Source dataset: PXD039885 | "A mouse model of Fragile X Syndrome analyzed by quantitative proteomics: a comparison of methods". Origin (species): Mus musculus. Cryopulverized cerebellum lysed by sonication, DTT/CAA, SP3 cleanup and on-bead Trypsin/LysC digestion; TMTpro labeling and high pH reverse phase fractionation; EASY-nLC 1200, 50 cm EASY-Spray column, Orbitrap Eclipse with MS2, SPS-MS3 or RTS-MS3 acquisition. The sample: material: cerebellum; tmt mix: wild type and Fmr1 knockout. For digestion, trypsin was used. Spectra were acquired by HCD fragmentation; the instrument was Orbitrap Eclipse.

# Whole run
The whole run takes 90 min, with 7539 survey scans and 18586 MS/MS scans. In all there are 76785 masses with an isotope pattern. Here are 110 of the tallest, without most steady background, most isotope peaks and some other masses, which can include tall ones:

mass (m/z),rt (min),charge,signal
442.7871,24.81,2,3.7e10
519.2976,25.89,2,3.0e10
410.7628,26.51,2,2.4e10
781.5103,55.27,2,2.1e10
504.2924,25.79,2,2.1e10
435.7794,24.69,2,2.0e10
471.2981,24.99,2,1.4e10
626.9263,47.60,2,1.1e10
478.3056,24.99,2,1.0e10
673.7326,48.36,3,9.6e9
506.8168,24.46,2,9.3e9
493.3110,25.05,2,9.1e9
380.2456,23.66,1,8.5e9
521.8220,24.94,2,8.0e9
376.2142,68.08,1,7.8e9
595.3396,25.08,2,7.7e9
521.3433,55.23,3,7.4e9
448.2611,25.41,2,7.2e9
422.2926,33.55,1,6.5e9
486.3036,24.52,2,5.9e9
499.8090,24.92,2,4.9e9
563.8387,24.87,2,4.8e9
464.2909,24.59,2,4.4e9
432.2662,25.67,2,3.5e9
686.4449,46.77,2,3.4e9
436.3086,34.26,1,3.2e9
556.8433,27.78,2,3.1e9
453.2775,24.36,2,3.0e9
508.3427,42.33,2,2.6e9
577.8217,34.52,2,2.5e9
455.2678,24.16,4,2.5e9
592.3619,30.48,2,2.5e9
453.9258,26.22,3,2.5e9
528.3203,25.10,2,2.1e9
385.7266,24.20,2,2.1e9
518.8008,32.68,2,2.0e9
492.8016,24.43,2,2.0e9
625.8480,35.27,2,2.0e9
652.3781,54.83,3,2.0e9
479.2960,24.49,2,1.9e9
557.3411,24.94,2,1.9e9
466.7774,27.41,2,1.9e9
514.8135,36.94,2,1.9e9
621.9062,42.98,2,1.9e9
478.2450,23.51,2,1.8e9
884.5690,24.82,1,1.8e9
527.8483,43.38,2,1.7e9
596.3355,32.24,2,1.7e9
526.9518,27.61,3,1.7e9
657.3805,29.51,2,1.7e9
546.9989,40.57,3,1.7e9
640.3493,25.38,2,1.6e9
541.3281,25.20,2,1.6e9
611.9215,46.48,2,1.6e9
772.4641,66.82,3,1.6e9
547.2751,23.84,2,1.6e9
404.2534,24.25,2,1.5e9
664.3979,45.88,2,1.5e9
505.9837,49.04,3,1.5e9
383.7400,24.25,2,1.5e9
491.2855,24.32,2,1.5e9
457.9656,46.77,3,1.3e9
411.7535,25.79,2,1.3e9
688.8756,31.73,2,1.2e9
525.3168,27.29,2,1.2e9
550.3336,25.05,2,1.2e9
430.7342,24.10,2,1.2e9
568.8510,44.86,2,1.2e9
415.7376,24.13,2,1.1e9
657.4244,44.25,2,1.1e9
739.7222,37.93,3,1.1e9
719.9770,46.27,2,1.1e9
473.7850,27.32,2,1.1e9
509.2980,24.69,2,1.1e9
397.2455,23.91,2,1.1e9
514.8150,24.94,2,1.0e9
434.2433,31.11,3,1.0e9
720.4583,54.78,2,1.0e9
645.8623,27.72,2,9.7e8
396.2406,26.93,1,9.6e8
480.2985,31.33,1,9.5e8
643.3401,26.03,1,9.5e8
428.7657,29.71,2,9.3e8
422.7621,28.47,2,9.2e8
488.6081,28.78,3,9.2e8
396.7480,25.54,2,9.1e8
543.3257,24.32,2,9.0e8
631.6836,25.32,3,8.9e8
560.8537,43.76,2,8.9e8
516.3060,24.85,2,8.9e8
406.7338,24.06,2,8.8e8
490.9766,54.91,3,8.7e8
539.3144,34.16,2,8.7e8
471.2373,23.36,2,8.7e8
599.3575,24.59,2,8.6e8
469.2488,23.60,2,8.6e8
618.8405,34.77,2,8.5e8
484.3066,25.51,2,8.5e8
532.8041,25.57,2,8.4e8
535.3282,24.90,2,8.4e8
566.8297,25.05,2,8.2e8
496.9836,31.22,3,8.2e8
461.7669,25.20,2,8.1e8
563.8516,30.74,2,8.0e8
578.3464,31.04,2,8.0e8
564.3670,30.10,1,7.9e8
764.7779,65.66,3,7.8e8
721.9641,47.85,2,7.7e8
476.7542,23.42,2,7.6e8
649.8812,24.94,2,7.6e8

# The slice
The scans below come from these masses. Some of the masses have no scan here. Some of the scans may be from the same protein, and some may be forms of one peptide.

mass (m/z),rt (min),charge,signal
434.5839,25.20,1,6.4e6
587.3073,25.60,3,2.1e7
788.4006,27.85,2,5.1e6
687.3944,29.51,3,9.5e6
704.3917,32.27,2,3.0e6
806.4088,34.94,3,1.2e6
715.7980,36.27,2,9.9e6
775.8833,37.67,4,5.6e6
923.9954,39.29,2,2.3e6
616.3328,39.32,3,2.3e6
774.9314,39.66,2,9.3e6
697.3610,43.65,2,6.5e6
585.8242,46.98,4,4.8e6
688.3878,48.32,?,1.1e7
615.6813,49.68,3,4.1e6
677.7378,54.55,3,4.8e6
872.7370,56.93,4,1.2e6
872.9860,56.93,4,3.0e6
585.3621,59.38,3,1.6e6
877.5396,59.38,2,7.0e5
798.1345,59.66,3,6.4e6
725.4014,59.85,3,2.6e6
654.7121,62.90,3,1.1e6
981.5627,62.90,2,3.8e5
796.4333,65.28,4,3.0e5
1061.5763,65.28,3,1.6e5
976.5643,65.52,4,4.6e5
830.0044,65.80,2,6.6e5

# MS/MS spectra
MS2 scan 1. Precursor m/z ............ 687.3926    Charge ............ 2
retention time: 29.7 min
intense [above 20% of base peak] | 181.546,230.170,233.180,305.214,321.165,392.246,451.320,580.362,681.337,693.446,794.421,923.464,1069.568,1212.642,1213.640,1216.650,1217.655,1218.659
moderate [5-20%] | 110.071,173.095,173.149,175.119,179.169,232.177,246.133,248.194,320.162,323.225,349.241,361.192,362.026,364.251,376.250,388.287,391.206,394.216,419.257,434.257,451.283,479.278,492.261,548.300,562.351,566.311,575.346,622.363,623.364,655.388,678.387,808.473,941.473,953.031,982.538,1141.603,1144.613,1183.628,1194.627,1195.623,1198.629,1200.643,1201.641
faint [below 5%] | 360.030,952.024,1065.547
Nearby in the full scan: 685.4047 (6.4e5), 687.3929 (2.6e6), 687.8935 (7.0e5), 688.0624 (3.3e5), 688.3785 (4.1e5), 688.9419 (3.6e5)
Proposed peptides:
- (tmtpro)-SSSDLEK(tmtpro): 99%
Matched peaks: 305.214 is intact tag; 364.251 is a1; 392.246 is b1; 451.283 is a2; 451.320 is y1; 479.278 is b2; 548.300 is b3-H2O; 562.351 is y2-H2O; 566.311 is b3; 580.362 is y2; 678.387 is p-H2O²⁺; 681.337 is b4; 693.446 is y3; 794.421 is b5; 808.473 is y4; 923.464 is b6; 982.538 is y6

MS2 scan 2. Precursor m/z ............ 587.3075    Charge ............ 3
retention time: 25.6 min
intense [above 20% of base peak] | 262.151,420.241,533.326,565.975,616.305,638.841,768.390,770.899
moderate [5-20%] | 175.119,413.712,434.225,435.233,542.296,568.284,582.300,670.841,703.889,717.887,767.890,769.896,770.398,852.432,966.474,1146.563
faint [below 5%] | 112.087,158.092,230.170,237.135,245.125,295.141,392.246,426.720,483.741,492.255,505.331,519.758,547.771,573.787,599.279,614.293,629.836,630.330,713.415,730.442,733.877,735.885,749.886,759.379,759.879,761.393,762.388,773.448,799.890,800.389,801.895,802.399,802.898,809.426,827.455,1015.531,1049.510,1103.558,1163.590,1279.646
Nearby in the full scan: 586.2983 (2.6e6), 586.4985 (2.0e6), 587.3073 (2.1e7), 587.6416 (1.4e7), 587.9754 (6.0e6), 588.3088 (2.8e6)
Proposed peptides:
- (tmtpro)-DLPM(ox)NPRPQESR: 99%
Matched peaks: 112.087 is R-NH3 immonium; 158.092 is y1-NH3; 175.119 is y1; 245.125 is y2-NH3; 262.151 is y2; 392.246 is a1; 420.241 is b1; 426.720 is y7-NH3²⁺; 435.233 is y7²⁺; 483.741 is y8-NH3²⁺; 492.255 is y8²⁺; 505.331 is a2; 533.326 is b2; 565.975 is p-CH4SO³⁺; 582.300 is y10-CH4SO²⁺; 599.279 is y5-NH3; 614.293 is y10²⁺; 616.305 is y5; 638.841 is y11-CH4SO²⁺; 670.841 is y11²⁺; 713.415 is b4-CH4SO; 749.886 is b10²⁺; 827.455 is b5-CH4SO; 852.432 is y7-NH3; 966.474 is y8-NH3; 1163.590 is y10-CH4SO

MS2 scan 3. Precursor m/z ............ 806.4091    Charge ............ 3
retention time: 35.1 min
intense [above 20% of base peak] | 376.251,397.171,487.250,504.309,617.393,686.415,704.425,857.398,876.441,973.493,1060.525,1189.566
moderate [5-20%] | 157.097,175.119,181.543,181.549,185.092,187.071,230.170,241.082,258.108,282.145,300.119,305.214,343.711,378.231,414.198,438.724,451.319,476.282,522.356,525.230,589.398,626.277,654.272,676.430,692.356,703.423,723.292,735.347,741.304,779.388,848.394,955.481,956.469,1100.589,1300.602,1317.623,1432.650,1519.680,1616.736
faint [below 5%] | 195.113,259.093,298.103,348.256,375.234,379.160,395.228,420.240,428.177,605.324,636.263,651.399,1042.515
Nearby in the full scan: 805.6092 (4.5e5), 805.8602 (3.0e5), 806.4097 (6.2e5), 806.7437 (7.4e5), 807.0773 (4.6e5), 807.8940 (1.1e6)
Proposed peptides:
- (tmtpro)-AQLSPPSDQESPPSSETSIR: 99%
Matched peaks: 157.097 is internal SP-CO; 175.119 is y1; 185.092 is internal SP; 195.113 is internal PP; 258.108 is internal QE; 282.145 is internal SPP; 300.119 is internal PSD; 305.214 is intact tag; 348.256 is a1; 375.234 is y3; 376.251 is b1; 395.228 is internal LSPP; 397.171 is internal PPSD; 428.177 is internal PSDQ; 438.724 is y8²⁺; 476.282 is y4; 487.250 is y9²⁺; 504.309 is b2; 525.230 is internal PPSDQ; 589.398 is a3; 605.324 is y5; 617.393 is b3; 654.272 is internal PPSDQE; 676.430 is a4; 686.415 is b4-H2O; 692.356 is y6; 704.425 is b4; 779.388 is y7; 848.394 is y16-H2O²⁺; 857.398 is y16²⁺; 876.441 is y8; 955.481 is y9-H2O; 956.469 is y9-NH3; 973.493 is y9; 1042.515 is y10-H2O; 1060.525 is y10; 1100.589 is b8; 1189.566 is y11; 1300.602 is y12-NH3; 1317.623 is y12; 1432.650 is y13; 1519.680 is y14; 1616.736 is y15

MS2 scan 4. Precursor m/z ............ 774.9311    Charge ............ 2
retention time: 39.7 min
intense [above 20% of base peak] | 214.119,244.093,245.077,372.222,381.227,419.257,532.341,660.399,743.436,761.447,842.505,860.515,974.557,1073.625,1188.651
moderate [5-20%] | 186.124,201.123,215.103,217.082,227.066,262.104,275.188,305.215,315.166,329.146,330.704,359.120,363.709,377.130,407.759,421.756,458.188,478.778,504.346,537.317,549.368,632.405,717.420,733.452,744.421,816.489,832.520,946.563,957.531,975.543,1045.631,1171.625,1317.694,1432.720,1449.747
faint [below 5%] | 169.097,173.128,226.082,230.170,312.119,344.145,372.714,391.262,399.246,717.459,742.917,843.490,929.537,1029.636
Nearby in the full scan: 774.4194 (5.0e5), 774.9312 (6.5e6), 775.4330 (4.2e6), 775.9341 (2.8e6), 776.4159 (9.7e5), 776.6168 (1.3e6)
Proposed peptides: no confident match

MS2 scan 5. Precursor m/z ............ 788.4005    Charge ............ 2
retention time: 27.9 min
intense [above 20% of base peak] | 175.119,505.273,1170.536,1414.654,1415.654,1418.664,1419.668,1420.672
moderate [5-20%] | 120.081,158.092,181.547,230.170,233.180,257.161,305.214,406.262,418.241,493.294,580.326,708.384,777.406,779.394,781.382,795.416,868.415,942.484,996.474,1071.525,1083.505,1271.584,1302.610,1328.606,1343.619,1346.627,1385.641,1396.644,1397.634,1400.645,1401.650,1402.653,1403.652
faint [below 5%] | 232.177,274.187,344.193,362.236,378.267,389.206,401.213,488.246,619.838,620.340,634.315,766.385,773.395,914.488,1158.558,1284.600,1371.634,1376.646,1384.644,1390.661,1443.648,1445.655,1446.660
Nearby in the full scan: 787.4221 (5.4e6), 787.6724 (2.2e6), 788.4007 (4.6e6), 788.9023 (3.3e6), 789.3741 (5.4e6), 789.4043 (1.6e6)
Proposed peptides:
- (tmtpro)-TSSQSFESGSVR: 99%
Matched peaks: 120.081 is F immonium; 158.092 is y1-NH3; 175.119 is y1; 257.161 is y2-NH3; 274.187 is y2; 305.214 is intact tag; 344.193 is y3-NH3; 378.267 is a1; 401.213 is y4-NH3; 406.262 is b1; 418.241 is y4; 488.246 is y5-NH3; 493.294 is b2; 505.273 is y5; 580.326 is b3; 634.315 is y6; 708.384 is b4; 777.406 is b5-H2O; 779.394 is p-H2O²⁺; 781.382 is y7; 795.416 is b5; 868.415 is y8; 914.488 is a6; 942.484 is b6; 996.474 is y9; 1071.525 is b7; 1083.505 is y10; 1158.558 is b8; 1170.536 is y11; 1284.600 is b10-H2O; 1302.610 is b10; 1384.644 is b11-NH3

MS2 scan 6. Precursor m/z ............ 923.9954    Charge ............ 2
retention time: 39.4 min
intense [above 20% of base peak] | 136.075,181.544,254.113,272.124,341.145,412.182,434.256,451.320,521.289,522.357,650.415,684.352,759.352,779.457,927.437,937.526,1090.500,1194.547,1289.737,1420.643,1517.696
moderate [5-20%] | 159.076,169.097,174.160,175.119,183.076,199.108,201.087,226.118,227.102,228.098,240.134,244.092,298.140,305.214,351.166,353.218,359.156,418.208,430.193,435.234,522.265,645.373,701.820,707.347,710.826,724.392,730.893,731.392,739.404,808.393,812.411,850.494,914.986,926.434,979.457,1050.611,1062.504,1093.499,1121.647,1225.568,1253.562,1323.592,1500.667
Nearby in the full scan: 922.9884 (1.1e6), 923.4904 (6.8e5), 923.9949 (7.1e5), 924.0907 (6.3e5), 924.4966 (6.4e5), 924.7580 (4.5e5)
Proposed peptides:
- (ac)-ASASAQPAALSAEQAK(tmtpro): 99%
Matched peaks: 183.076 is b2-H2O; 201.087 is b2; 240.134 is internal PAA; 254.113 is b3-H2O; 272.124 is b3; 305.214 is intact tag; 341.145 is b4-H2O; 353.218 is internal PAAL; 359.156 is b4; 412.182 is b5-H2O; 430.193 is b5; 451.320 is y1; 522.357 is y2; 645.373 is y10²⁺; 650.415 is y3; 779.457 is y4; 850.494 is y5; 914.986 is p-H2O²⁺; 937.526 is y6; 1050.611 is y7; 1121.647 is y8; 1289.737 is y10
Apparently also in the isolation window: (tmtpro)-ESYQDYYPPETNGNTGGASPYR, charge 3, m/z 924.09; its peaks: 175.119 is y1; 435.234 is y3; 521.289 is b2; 522.265 is y4; 684.352 is b3; 707.347 is y7; 808.393 is y8; 812.411 is b4; 927.437 is b5; 979.457 is y10; 1090.500 is b6; 1093.499 is y11; 1194.547 is y12; 1253.562 is b7; 1323.592 is y13; 1420.643 is y14; 1517.696 is y15

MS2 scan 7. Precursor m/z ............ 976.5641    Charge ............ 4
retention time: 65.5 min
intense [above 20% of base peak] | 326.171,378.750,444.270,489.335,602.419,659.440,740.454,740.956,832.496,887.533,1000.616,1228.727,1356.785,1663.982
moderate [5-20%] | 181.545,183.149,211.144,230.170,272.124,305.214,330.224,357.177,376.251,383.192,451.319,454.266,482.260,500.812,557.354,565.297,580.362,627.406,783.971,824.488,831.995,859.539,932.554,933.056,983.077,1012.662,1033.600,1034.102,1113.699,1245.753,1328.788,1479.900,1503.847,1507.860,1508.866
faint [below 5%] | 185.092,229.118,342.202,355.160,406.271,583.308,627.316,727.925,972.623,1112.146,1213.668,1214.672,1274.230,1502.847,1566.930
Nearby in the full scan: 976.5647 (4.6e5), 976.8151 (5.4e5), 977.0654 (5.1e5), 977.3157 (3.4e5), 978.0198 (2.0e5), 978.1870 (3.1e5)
Proposed peptides:
- (tmtpro)-AILGPMLLDQPLDGVTTSLPSPEQLK(tmtpro)EK(tmtpro): 99%
Matched peaks: 183.149 is internal PL-CO; 185.092 is internal PS; 211.144 is internal PL; 229.118 is internal LD; 272.124 is internal DGV; 305.214 is intact tag; 326.171 is internal PLD; 342.202 is internal LLD; 355.160 is internal PEQ; 357.177 is internal LDQ; 376.251 is b1; 383.192 is internal PLDG; 451.319 is y1; 482.260 is internal PLDGV; 489.335 is b2; 580.362 is y2; 583.308 is internal PLDGVT; 602.419 is b3; 627.406 is y5²⁺; 659.440 is b4; 740.454 is y7²⁺; 740.956 is y7²⁺ iso1; 783.971 is y8²⁺; 832.496 is y9²⁺; 859.539 is a6; 887.533 is b6; 932.554 is y11²⁺; 933.056 is y11²⁺ iso1; 972.623 is a7; 983.077 is y12²⁺; 1000.616 is b7; 1012.662 is y3; 1033.600 is y13²⁺; 1034.102 is y13²⁺ iso1; 1113.699 is b8; 1228.727 is b9; 1274.230 is y18²⁺; 1328.788 is a10; 1356.785 is b10; 1479.900 is y7; 1508.866 is y22²⁺; 1566.930 is b12; 1663.982 is y9

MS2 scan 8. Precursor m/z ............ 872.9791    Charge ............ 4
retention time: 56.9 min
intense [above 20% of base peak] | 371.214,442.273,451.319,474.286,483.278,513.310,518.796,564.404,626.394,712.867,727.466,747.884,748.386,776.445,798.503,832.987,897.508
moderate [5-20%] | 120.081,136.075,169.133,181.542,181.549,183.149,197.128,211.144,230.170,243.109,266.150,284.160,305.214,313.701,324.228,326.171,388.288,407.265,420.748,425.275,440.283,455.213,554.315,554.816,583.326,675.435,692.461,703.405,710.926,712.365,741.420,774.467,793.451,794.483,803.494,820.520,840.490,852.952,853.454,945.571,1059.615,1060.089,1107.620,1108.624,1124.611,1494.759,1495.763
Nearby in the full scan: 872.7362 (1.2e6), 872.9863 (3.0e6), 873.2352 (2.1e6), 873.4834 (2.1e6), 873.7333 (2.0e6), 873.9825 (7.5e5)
Proposed peptides:
- (tmtpro)-HALPAGGGAAGSGDAPLLTPVSVQ(deam)NFAYLK(tmtpro): 65%
- (tmtpro)-HALPAGGGAAGSGDAPLLTPVSVQNFAYLK(tmtpro) with an M+1 precursor: 10%
- (tmtpro)-HALPAGGGAAGSGDAPLLTPVSVQN(deam)FAYLK(tmtpro): 10%
The 1 Da shift has two readings: isotope or deamidation.
Matched peaks for the first candidate: 120.081 is F immonium; 136.075 is Y immonium; 169.133 is internal PV-CO; 183.149 is internal LP-CO; 197.128 is internal PV; 211.144 is internal LP; 243.109 is internal AGGG; 266.150 is internal PVS-H2O; 284.160 is internal PVS; 305.214 is intact tag; 313.701 is b3²⁺; 324.228 is internal PLL; 425.275 is internal PLLT; 442.273 is b1; 451.319 is y1; 483.278 is b8²⁺; 513.310 is b2; 518.796 is b9²⁺; 554.315 is b10²⁺; 554.816 is b10²⁺ iso1; 564.404 is y2; 626.394 is b3; 712.365 is b14²⁺; 727.466 is y3; 747.884 is b15²⁺; 748.386 is b15²⁺ iso1; 794.483 is b5; 798.503 is y4; 852.952 is b17²⁺; 853.454 is b17²⁺ iso1; 945.571 is y5; 1059.615 is y6; 1107.620 is b10; 1108.624 is b10 iso1; 1494.759 is b15; 1495.763 is b15 iso1

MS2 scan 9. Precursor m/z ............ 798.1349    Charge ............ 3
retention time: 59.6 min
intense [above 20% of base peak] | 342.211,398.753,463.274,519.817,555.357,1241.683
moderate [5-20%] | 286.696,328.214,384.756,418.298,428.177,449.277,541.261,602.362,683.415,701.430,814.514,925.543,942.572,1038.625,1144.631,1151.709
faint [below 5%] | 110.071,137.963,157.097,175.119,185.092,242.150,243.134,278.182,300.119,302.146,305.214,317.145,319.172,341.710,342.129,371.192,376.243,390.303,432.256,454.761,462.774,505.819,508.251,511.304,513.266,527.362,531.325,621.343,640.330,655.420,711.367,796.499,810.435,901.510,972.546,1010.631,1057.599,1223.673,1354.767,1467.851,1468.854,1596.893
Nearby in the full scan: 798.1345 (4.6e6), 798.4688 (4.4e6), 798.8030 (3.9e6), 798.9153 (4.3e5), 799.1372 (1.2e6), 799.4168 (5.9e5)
Proposed peptides:
- (tmtpro)-IHQIELIPSDQLVAVISGR: 99%
Matched peaks: 110.071 is H immonium; 157.097 is internal PS-CO; 175.119 is y1; 185.092 is internal PS; 242.150 is internal QI; 243.134 is internal IE; 278.182 is b2²⁺; 300.119 is internal PSD; 302.146 is y3-NH3; 305.214 is intact tag; 319.172 is y3; 342.211 is b3²⁺; 371.192 is internal QIE; 390.303 is a1; 398.753 is b4²⁺; 418.298 is b1; 428.177 is internal PSDQ; 432.256 is y4; 454.761 is b5-NH3²⁺; 463.274 is b5²⁺; 508.251 is internal HQIE; 511.304 is b6-NH3²⁺; 519.817 is b6²⁺; 527.362 is a2; 531.325 is y5; 541.261 is internal PSDQL; 555.357 is b2; 602.362 is y6; 621.343 is y12²⁺; 640.330 is internal PSDQLV; 655.420 is a3; 683.415 is b3; 701.430 is y7; 796.499 is b4; 814.514 is y8; 925.543 is b5; 942.572 is y9; 1010.631 is a6; 1038.625 is b6; 1057.599 is y10; 1144.631 is y11; 1151.709 is b7; 1223.673 is y12-H2O; 1241.683 is y12; 1354.767 is y13; 1467.851 is y14; 1468.854 is y14 iso1; 1596.893 is y15

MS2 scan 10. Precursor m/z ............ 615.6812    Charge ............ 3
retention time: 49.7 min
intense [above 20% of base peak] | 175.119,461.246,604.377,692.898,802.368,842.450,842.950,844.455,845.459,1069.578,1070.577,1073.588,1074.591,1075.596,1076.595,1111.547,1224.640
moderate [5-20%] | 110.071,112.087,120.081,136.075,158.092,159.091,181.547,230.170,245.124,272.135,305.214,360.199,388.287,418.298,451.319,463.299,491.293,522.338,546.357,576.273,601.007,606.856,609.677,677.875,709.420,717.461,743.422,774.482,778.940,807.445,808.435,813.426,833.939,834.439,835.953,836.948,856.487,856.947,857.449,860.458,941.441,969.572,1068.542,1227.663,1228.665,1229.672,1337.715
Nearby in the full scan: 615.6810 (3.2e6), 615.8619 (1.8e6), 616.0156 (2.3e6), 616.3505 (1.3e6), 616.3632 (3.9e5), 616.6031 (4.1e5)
Proposed peptides:
- (tmtpro)-WLLGLRPEDTAGGR: 99%
Matched peaks: 112.087 is R-NH3 immonium; 158.092 is y1-NH3; 159.091 is W immonium; 175.119 is y1; 272.135 is y3-NH3; 305.214 is intact tag; 360.199 is y4; 461.246 is y5; 463.299 is a1; 491.293 is b1; 522.338 is b6²⁺; 576.273 is y6; 604.377 is b2; 609.677 is p-H2O³⁺; 677.875 is y13²⁺; 692.898 is b9²⁺; 717.461 is b3; 743.422 is b10²⁺; 774.482 is b4; 778.940 is b11²⁺; 802.368 is y8; 807.445 is b12²⁺; 941.441 is y9-NH3; 1111.547 is y11-NH3; 1224.640 is y12-NH3; 1337.715 is y13-NH3

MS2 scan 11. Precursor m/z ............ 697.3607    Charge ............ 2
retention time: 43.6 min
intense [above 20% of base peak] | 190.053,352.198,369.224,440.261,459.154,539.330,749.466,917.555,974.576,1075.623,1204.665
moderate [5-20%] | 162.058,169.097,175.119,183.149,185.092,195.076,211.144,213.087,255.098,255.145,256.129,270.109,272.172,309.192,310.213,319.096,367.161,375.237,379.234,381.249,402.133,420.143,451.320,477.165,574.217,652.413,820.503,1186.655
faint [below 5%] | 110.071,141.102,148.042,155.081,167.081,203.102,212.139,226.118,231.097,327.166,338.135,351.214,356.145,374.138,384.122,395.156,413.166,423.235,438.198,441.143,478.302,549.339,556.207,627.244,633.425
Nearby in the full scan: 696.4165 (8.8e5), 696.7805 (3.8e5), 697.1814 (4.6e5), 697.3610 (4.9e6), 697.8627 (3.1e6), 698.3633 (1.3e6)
Proposed peptides:
- (ac)-M(ox)ETGPAPLVAPPR: 99%
Matched peaks: 141.102 is internal PA-CO; 155.081 is internal GP; 162.058 is a1; 169.097 is internal PA; 175.119 is y1; 183.149 is internal PL-CO; 190.053 is b1; 203.102 is internal ET-CO; 211.144 is internal PL; 213.087 is internal ET-H2O; 226.118 is internal GPA; 231.097 is internal ET; 255.098 is b2-CH4SO; 255.145 is y2-NH3; 256.129 is internal TGP; 272.172 is y2; 310.213 is internal PLV; 319.096 is b2; 327.166 is internal TGPA; 351.214 is y3-H2O; 352.198 is y3-NH3; 356.145 is b3-CH4SO; 369.224 is y3; 375.237 is y7²⁺; 379.234 is internal PAPL; 381.249 is internal APLV; 402.133 is b3-H2O; 413.166 is b4-CH4SO; 420.143 is b3; 423.235 is y4-NH3; 440.261 is y4; 459.154 is b4-H2O; 477.165 is b4; 478.302 is internal PAPLV; 539.330 is y5; 549.339 is internal PAPLVA; 556.207 is b5-H2O; 574.217 is b5; 627.244 is b6-H2O; 652.413 is y6; 749.466 is y7; 820.503 is y8; 917.555 is y9; 974.576 is y10; 1075.623 is y11; 1186.655 is y12-H2O; 1204.665 is y12

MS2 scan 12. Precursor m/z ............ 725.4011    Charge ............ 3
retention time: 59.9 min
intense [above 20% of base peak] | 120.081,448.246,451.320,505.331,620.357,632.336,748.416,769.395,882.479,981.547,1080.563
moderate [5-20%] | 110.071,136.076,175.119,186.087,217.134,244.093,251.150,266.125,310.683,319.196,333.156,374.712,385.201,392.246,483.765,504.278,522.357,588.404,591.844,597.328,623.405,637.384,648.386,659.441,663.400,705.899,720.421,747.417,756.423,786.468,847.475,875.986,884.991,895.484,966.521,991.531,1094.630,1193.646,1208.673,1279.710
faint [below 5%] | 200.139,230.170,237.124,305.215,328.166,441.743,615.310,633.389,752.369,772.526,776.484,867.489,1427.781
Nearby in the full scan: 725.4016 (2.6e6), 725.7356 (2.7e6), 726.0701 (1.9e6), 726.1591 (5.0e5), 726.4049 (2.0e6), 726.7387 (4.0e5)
Proposed peptides:
- (tmtpro)-SIDQFANLVLHQTVER: 99%
Matched peaks: 110.071 is H immonium; 120.081 is F immonium; 175.119 is y1; 186.087 is internal AN; 244.093 is internal DQ; 251.150 is internal LH; 266.125 is internal HQ; 305.215 is intact tag; 333.156 is internal FAN; 385.201 is y6²⁺; 392.246 is b1; 441.743 is y7²⁺; 504.278 is y4; 505.331 is b2; 615.310 is y5-NH3; 620.357 is b3; 632.336 is y5; 720.421 is a4; 748.416 is b4; 752.369 is y6-NH3; 769.395 is y6; 867.489 is a5; 882.479 is y7; 895.484 is b5; 966.521 is b6; 981.547 is y8; 991.531 is b15-H2O²⁺; 1080.563 is b7; 1094.630 is y9; 1193.646 is b8; 1208.673 is y10; 1279.710 is y11
Apparently also in the isolation window: (tmtpro)-ALVAIGTHDLDTLSGPFTYTAK(tmtpro), charge 4, m/z 725.66; its peaks: 451.320 is y1; 522.357 is y2; 588.404 is b3; 623.405 is y3; 659.441 is b4; 772.526 is b5; 786.468 is y4

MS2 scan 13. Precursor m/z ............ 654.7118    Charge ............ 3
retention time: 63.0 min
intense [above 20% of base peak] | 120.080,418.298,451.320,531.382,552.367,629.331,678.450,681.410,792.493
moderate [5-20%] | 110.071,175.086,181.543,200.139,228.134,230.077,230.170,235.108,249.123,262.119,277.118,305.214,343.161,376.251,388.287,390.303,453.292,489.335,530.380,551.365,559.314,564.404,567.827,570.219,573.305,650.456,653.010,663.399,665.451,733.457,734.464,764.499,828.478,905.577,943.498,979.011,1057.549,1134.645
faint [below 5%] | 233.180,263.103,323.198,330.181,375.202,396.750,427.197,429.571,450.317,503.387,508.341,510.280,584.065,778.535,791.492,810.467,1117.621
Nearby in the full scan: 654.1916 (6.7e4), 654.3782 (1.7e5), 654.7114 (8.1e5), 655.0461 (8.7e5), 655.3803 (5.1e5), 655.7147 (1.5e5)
Proposed peptides:
- (tmtpro)-IIFNLNDFETK(tmtpro): 99%
Matched peaks: 120.080 is F immonium; 200.139 is internal NL-CO; 228.134 is internal NL; 230.077 is internal ND; 235.108 is internal DF-CO; 249.123 is internal FE-CO; 262.119 is internal FN; 263.103 is internal DF; 277.118 is internal FE; 305.214 is intact tag; 343.161 is internal LND; 375.202 is internal IFN; 390.303 is a1; 418.298 is b1; 451.320 is y1; 503.387 is a2; 531.382 is b2; 552.367 is y2; 650.456 is a3; 663.399 is y3-H2O; 678.450 is b3; 681.410 is y3; 764.499 is a4; 792.493 is b4; 810.467 is y4-H2O; 828.478 is y4; 905.577 is b5; 943.498 is y5; 1057.549 is y6; 1117.621 is b7-NH3; 1134.645 is b7

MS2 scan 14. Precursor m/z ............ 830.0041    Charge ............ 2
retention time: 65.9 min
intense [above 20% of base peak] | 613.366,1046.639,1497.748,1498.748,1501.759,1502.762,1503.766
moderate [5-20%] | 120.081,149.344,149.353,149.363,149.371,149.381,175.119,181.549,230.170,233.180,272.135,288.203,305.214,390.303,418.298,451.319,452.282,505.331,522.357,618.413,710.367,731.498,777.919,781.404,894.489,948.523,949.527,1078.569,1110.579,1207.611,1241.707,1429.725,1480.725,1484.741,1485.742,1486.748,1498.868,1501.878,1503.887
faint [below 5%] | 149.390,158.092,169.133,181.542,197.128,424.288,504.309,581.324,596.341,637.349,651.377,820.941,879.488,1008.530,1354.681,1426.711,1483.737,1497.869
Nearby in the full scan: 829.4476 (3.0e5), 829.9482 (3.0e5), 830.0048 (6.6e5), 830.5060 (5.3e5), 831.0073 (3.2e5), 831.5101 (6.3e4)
Proposed peptides:
- (tmtpro)-LSLLSLDPVELR: 99%
Matched peaks: 158.092 is y1-NH3; 175.119 is y1; 288.203 is y2; 305.214 is intact tag; 390.303 is a1; 418.298 is b1; 505.331 is b2; 596.341 is y5-NH3; 613.366 is y5; 618.413 is b3; 731.498 is b4; 1046.639 is b7; 1241.707 is y11
Apparently also in the isolation window: (tmtpro)-FEEALQSIFNR, charge 2, m/z 829.45; its peaks: 581.324 is b2; 710.367 is b3; 781.404 is b4; 894.489 is b5; 948.523 is y8

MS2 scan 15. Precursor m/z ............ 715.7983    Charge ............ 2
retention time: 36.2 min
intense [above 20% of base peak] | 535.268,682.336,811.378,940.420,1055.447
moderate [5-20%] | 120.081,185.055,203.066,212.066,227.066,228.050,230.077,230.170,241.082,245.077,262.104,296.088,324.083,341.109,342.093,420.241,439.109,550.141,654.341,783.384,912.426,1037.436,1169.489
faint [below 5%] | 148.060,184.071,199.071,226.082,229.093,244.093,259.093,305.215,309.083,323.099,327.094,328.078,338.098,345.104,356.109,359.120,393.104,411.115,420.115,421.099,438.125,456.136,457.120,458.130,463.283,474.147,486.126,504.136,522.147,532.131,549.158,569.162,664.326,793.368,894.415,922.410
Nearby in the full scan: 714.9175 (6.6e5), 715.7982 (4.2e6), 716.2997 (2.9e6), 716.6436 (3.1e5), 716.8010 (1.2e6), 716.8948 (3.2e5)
Proposed peptides:
- (tmtpro)-DDFEEDNNE: 99%
Matched peaks: 120.081 is F immonium; 148.060 is y1; 229.093 is internal NN; 230.077 is internal DN; 241.082 is internal EE-H2O; 244.093 is y2-H2O; 245.077 is y2-NH3; 259.093 is internal EE; 262.104 is y2; 305.215 is intact tag; 359.120 is y3-NH3; 420.241 is b1; 474.147 is y4-NH3; 535.268 is b2; 654.341 is a3; 664.326 is b3-H2O; 682.336 is b3; 783.384 is a4; 793.368 is b4-H2O; 811.378 is b4; 912.426 is a5; 922.410 is b5-H2O; 940.420 is b5; 1037.436 is b6-H2O; 1055.447 is b6; 1169.489 is b7

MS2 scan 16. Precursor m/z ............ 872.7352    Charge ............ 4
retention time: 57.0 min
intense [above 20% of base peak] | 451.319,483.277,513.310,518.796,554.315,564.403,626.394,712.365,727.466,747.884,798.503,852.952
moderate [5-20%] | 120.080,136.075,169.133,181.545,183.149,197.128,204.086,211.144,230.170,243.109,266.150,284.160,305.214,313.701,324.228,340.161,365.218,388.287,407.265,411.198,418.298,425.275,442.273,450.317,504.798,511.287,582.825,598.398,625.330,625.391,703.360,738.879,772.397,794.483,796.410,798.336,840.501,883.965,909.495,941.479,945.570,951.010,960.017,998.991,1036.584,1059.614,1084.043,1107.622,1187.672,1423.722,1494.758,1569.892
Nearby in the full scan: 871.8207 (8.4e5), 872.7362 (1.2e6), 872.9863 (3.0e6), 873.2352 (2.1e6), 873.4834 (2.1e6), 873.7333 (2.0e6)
Proposed peptides:
- (tmtpro)-HALPAGGGAAGSGDAPLLTPVSVQNFAYLK(tmtpro): 99%
Matched peaks: 120.080 is F immonium; 136.075 is Y immonium; 169.133 is internal PV-CO; 183.149 is internal LP-CO; 197.128 is internal PV; 211.144 is internal LP; 243.109 is internal QN; 266.150 is internal PVS-H2O; 284.160 is internal PVS; 305.214 is intact tag; 313.701 is b3²⁺; 324.228 is internal PLL; 340.161 is internal PAGGG; 411.198 is internal PAGGGA; 425.275 is internal PLLT; 442.273 is b1; 451.319 is y1; 483.277 is b8²⁺; 511.287 is internal PVSVQ; 513.310 is b2; 518.796 is b9²⁺; 554.315 is b10²⁺; 564.403 is y2; 582.825 is b11²⁺; 598.398 is a3; 625.330 is internal PVSVQN; 626.394 is b3; 703.360 is b14-H2O²⁺; 712.365 is b14²⁺; 727.466 is y3; 738.879 is b15-H2O²⁺; 747.884 is b15²⁺; 794.483 is b5; 796.410 is b16²⁺; 798.503 is y4; 852.952 is b17²⁺; 909.495 is b18²⁺; 945.570 is y5; 951.010 is b19-H2O²⁺; 960.017 is b19²⁺; 1036.584 is b9; 1059.614 is y6; 1107.622 is b10; 1187.672 is y7; 1423.722 is b14; 1494.758 is b15; 1569.892 is y11

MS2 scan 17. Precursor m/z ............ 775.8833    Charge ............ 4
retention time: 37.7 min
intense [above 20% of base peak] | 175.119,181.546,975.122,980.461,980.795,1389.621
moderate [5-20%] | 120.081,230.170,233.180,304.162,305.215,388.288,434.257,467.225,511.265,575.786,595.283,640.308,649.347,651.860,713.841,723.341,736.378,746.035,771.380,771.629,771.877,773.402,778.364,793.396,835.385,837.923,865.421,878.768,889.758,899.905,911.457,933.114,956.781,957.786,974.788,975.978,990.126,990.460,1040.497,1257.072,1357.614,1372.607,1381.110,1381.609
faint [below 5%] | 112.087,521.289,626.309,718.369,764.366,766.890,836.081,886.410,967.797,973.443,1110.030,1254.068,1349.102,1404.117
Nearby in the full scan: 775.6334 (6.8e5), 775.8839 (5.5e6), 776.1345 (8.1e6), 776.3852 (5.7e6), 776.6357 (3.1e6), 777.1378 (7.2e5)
Proposed peptides:
- (tmtpro)-ESQSEREEFENEFK(tmtpro)QQYER: 99%
Matched peaks: 112.087 is R-NH3 immonium; 120.081 is F immonium; 175.119 is y1; 304.162 is y2; 305.215 is intact tag; 434.257 is b1; 467.225 is y3; 511.265 is b6²⁺; 521.289 is b2; 575.786 is b7²⁺; 595.283 is y4; 640.308 is b8²⁺; 649.347 is b3; 651.860 is y7²⁺; 713.841 is b9²⁺; 718.369 is b4-H2O; 723.341 is y5; 736.378 is b4; 746.035 is y14³⁺; 771.380 is p-H2O⁴⁺; 771.629 is p-NH3⁴⁺; 771.877 is p-NH3⁴⁺ iso1; 773.402 is y9²⁺; 778.364 is b10²⁺; 793.396 is b14³⁺; 835.385 is b11²⁺; 836.081 is b15³⁺; 837.923 is y10²⁺; 865.421 is b5; 878.768 is b16³⁺; 889.758 is y18³⁺; 899.905 is b12²⁺; 911.457 is y11²⁺; 973.443 is b13²⁺; 975.978 is y12²⁺; 1040.497 is y13²⁺; 1110.030 is y14-NH3²⁺

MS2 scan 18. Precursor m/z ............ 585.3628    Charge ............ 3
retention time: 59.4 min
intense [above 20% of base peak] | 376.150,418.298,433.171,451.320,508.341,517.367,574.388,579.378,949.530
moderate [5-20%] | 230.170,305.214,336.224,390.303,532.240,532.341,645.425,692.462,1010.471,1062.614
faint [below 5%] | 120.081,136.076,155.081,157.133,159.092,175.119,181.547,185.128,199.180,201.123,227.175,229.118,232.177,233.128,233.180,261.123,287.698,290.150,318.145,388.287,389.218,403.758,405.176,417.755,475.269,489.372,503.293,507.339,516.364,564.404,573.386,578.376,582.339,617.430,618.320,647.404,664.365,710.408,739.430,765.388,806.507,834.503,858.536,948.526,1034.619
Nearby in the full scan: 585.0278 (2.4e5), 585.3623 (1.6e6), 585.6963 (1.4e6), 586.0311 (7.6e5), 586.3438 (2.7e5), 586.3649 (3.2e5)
Proposed peptides:
- (tmtpro)-LVGPYDILAGK(tmtpro): 99%
Matched peaks: 136.076 is Y immonium; 155.081 is internal GP; 157.133 is internal LA-CO; 185.128 is internal LA; 199.180 is internal IL-CO; 201.123 is internal DI-CO; 227.175 is internal IL; 229.118 is internal DI; 233.128 is internal PY-CO; 261.123 is internal PY; 305.214 is intact tag; 318.145 is internal GPY; 376.150 is internal PYD; 390.303 is a1; 418.298 is b1; 433.171 is internal GPYD; 451.320 is y1; 489.372 is a2; 508.341 is y2; 517.367 is b2; 574.388 is b3; 579.378 is y3; 582.339 is y8-NH3²⁺; 692.462 is y4; 806.507 is a5; 834.503 is b5; 949.530 is b6; 1034.619 is a7; 1062.614 is b7

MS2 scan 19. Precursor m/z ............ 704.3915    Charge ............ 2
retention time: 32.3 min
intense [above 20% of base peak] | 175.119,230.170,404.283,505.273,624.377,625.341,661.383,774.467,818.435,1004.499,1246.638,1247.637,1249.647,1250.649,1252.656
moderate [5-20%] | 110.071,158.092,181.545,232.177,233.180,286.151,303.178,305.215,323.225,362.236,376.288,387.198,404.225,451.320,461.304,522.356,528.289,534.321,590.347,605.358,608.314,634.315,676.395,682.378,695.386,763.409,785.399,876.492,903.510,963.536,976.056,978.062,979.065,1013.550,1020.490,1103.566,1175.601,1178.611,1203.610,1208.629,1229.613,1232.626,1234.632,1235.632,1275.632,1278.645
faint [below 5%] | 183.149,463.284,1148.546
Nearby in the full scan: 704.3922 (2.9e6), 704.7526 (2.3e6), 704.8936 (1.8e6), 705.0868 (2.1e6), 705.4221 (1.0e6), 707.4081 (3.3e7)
Proposed peptides:
- (tmtpro)-VGEAIETTQR: 99%
Matched peaks: 158.092 is y1-NH3; 175.119 is y1; 286.151 is y2-NH3; 303.178 is y2; 305.215 is intact tag; 376.288 is a1; 387.198 is y3-NH3; 404.225 is y3; 404.283 is b1; 461.304 is b2; 505.273 is y4; 590.347 is b3; 634.315 is y5; 661.383 is b4; 695.386 is p-H2O²⁺; 774.467 is b5; 818.435 is y7; 903.510 is b6; 1004.499 is y9

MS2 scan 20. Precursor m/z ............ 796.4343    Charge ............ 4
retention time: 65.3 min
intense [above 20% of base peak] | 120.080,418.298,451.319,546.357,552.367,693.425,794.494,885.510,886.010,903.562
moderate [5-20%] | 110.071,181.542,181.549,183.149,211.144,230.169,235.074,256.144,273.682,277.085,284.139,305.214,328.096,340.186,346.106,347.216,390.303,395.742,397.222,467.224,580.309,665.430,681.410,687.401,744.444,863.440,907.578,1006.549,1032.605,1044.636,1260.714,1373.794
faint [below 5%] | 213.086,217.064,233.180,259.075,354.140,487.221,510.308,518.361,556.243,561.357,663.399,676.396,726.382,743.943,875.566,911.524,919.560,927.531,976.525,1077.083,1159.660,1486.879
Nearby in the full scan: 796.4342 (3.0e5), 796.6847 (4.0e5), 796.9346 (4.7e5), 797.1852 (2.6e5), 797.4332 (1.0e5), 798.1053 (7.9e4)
Proposed peptides:
- (tmtpro)-IQFPIEM(ox)SM(ox)PWILTDHILETK(tmtpro): 99%
Matched peaks: 110.071 is H immonium; 120.080 is F immonium; 183.149 is internal PI-CO; 211.144 is internal PI; 217.064 is internal M(ox)S-H2O; 235.074 is internal M(ox)S; 256.144 is internal PW-CO; 259.075 is internal EM(ox)-H2O; 277.085 is internal EM(ox); 284.139 is internal PW; 305.214 is intact tag; 340.186 is internal PIE; 354.140 is internal TDH; 390.303 is a1; 397.222 is internal PWI; 418.298 is b1; 451.319 is y1; 467.224 is internal LTDH; 487.221 is internal PIEM(ox); 510.308 is internal PWIL; 518.361 is a2; 546.357 is b2; 552.367 is y2; 663.399 is y3-H2O; 665.430 is a3; 676.396 is b3-NH3; 681.410 is y3; 687.401 is y9²⁺; 693.425 is b3; 726.382 is internal PWILTD; 743.943 is y10²⁺; 744.444 is y10²⁺ iso1; 794.494 is y4; 875.566 is a5; 885.510 is y12²⁺; 886.010 is y12²⁺ iso1; 903.562 is b5; 907.578 is y5; 1032.605 is b6; 1044.636 is y6; 1159.660 is y7; 1260.714 is y8; 1373.794 is y9; 1486.879 is y10

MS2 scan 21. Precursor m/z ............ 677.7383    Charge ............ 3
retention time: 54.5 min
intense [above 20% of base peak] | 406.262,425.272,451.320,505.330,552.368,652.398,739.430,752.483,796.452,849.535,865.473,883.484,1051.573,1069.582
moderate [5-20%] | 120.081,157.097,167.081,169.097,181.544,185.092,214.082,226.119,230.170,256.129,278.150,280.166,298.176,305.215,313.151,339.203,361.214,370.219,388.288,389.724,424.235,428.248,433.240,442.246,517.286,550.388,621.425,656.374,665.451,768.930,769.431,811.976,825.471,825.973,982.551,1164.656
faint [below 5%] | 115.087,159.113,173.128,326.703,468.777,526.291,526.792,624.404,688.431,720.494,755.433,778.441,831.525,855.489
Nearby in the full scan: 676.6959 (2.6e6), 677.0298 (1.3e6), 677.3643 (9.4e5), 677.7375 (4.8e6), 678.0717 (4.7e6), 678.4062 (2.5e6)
Proposed peptides:
- (tmtpro)-TVFSGSVSIPSITK(tmtpro): 99%
Matched peaks: 120.081 is F immonium; 157.097 is internal PS-CO; 167.081 is internal PS-H2O; 185.092 is internal PS; 280.166 is internal SIP-H2O; 298.176 is internal SIP; 305.215 is intact tag; 406.262 is b1; 425.272 is y5²⁺; 451.320 is y1; 505.330 is b2; 552.368 is y2; 624.404 is a3; 652.398 is b3; 665.451 is y3; 739.430 is b4; 752.483 is y4; 755.433 is y12-NH3²⁺; 778.441 is b5-H2O; 796.452 is b5; 831.525 is y5-H2O; 849.535 is y5; 855.489 is a6; 865.473 is b6-H2O; 883.484 is b6; 982.551 is b7; 1051.573 is b8-H2O; 1069.582 is b8; 1164.656 is b9-H2O

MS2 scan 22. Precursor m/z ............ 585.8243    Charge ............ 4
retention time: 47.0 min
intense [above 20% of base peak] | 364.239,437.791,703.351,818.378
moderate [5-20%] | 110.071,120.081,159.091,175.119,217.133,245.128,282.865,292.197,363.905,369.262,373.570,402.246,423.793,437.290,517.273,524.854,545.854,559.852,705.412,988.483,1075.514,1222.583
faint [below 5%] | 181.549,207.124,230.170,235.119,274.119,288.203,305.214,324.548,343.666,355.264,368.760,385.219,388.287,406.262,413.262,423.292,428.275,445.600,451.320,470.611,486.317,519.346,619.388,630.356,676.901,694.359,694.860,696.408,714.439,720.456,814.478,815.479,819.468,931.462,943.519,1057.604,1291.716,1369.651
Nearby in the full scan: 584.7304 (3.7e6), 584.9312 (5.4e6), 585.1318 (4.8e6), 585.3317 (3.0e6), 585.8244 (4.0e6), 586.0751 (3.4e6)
Proposed peptides:
- (tmtpro)-K(tmtpro)HPFFSGIDWDNIR: 99%
Matched peaks: 110.071 is H immonium; 120.081 is F immonium; 159.091 is W immonium; 175.119 is y1; 207.124 is internal HP-CO; 217.133 is internal PF-CO; 235.119 is internal HP; 245.128 is internal PF; 288.203 is y2; 292.197 is b2³⁺; 305.214 is intact tag; 324.548 is b3³⁺; 343.666 is y5-NH3²⁺; 369.262 is b1²⁺; 373.570 is b4³⁺; 385.219 is y3-NH3; 402.246 is y3; 437.791 is b2²⁺; 470.611 is b7³⁺; 486.317 is b3²⁺; 517.273 is y4; 559.852 is b4²⁺; 676.901 is b6²⁺; 696.408 is b7-H2O²⁺; 703.351 is y5; 705.412 is b7²⁺; 818.378 is y6; 819.468 is b9²⁺; 931.462 is y7; 988.483 is y8; 1075.514 is y9; 1222.583 is y10; 1369.651 is y11

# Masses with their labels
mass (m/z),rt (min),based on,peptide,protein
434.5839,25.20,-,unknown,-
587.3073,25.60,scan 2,(tmtpro)-DLPM(ox)NPRPQESR,Cdc42bpa
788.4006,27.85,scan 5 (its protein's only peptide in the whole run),(tmtpro)-TSSQSFESGSVR,Ngly1 (rests on one peptide)
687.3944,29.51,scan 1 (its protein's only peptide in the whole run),(tmtpro)-SSSDLEK(tmtpro),Prag1 (rests on one peptide)
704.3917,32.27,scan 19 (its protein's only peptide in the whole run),(tmtpro)-VGEAIETTQR,Ranbp10 (rests on one peptide)
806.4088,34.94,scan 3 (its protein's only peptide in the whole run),(tmtpro)-AQLSPPSDQESPPSSETSIR,Clcn2 (rests on one peptide)
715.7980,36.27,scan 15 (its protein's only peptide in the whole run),(tmtpro)-DDFEEDNNE,Ank2 (rests on one peptide)
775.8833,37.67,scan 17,(tmtpro)-ESQSEREEFENEFK(tmtpro)QQYER,Cdc42bpa
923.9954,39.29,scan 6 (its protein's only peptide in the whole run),(ac)-ASASAQPAALSAEQAK(tmtpro),Grcc10 (rests on one peptide)
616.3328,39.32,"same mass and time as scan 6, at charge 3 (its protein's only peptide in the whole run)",(ac)-ASASAQPAALSAEQAK(tmtpro),Grcc10 (rests on one peptide)
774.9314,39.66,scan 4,unknown,-
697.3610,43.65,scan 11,(ac)-M(ox)ETGPAPLVAPPR,Tbc1d10b
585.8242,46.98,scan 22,(tmtpro)-K(tmtpro)HPFFSGIDWDNIR,Cdc42bpa
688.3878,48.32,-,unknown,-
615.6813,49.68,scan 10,(tmtpro)-WLLGLRPEDTAGGR,Cnnm1
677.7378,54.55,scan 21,(tmtpro)-TVFSGSVSIPSITK(tmtpro),Cdc42bpa
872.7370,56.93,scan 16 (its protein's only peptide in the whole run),(tmtpro)-HALPAGGGAAGSGDAPLLTPVSVQNFAYLK(tmtpro),Tcp11l1 (rests on one peptide)
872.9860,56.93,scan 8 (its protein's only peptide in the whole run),(tmtpro)-HALPAGGGAAGSGDAPLLTPVSVQ(deam)NFAYLK(tmtpro) (uncertain),Tcp11l1 (rests on one peptide)
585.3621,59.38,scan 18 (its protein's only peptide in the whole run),(tmtpro)-LVGPYDILAGK(tmtpro),Hpf1 (rests on one peptide)
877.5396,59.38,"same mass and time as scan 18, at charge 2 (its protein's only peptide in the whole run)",(tmtpro)-LVGPYDILAGK(tmtpro),Hpf1 (rests on one peptide)
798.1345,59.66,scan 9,(tmtpro)-IHQIELIPSDQLVAVISGR,Cdc42bpa
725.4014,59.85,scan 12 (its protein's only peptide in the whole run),(tmtpro)-SIDQFANLVLHQTVER,Lsm1 (rests on one peptide)
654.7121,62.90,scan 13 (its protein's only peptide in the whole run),(tmtpro)-IIFNLNDFETK(tmtpro),Itga2 (rests on one peptide)
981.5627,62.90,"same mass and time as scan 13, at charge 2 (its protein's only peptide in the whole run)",(tmtpro)-IIFNLNDFETK(tmtpro),Itga2 (rests on one peptide)
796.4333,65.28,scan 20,(tmtpro)-IQFPIEM(ox)SM(ox)PWILTDHILETK(tmtpro),Cyfip1 (or a close relative)
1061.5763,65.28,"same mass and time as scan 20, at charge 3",(tmtpro)-IQFPIEM(ox)SM(ox)PWILTDHILETK(tmtpro),Cyfip1 (or a close relative)
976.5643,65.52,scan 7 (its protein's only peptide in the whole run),(tmtpro)-AILGPMLLDQPLDGVTTSLPSPEQLK(tmtpro)EK(tmtpro),Plcd1 (rests on one peptide)
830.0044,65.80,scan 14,(tmtpro)-LSLLSLDPVELR,Cnnm1

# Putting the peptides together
- Scans 2, 9, 17, 21 and 22: 5 peptides of Serine/threonine-protein kinase MRCK alpha (Cdc42bpa, Q3UU96). These scans cover residues 339-352, 749-767, 1255-1273 and 1581-1606 of its 1719 residues.
- Scans 10 and 14: 2 peptides of Metal transporter CNNM1 (Cnnm1, Q0GA42). These scans cover residues 41-54 and 244-255 of its 951 residues.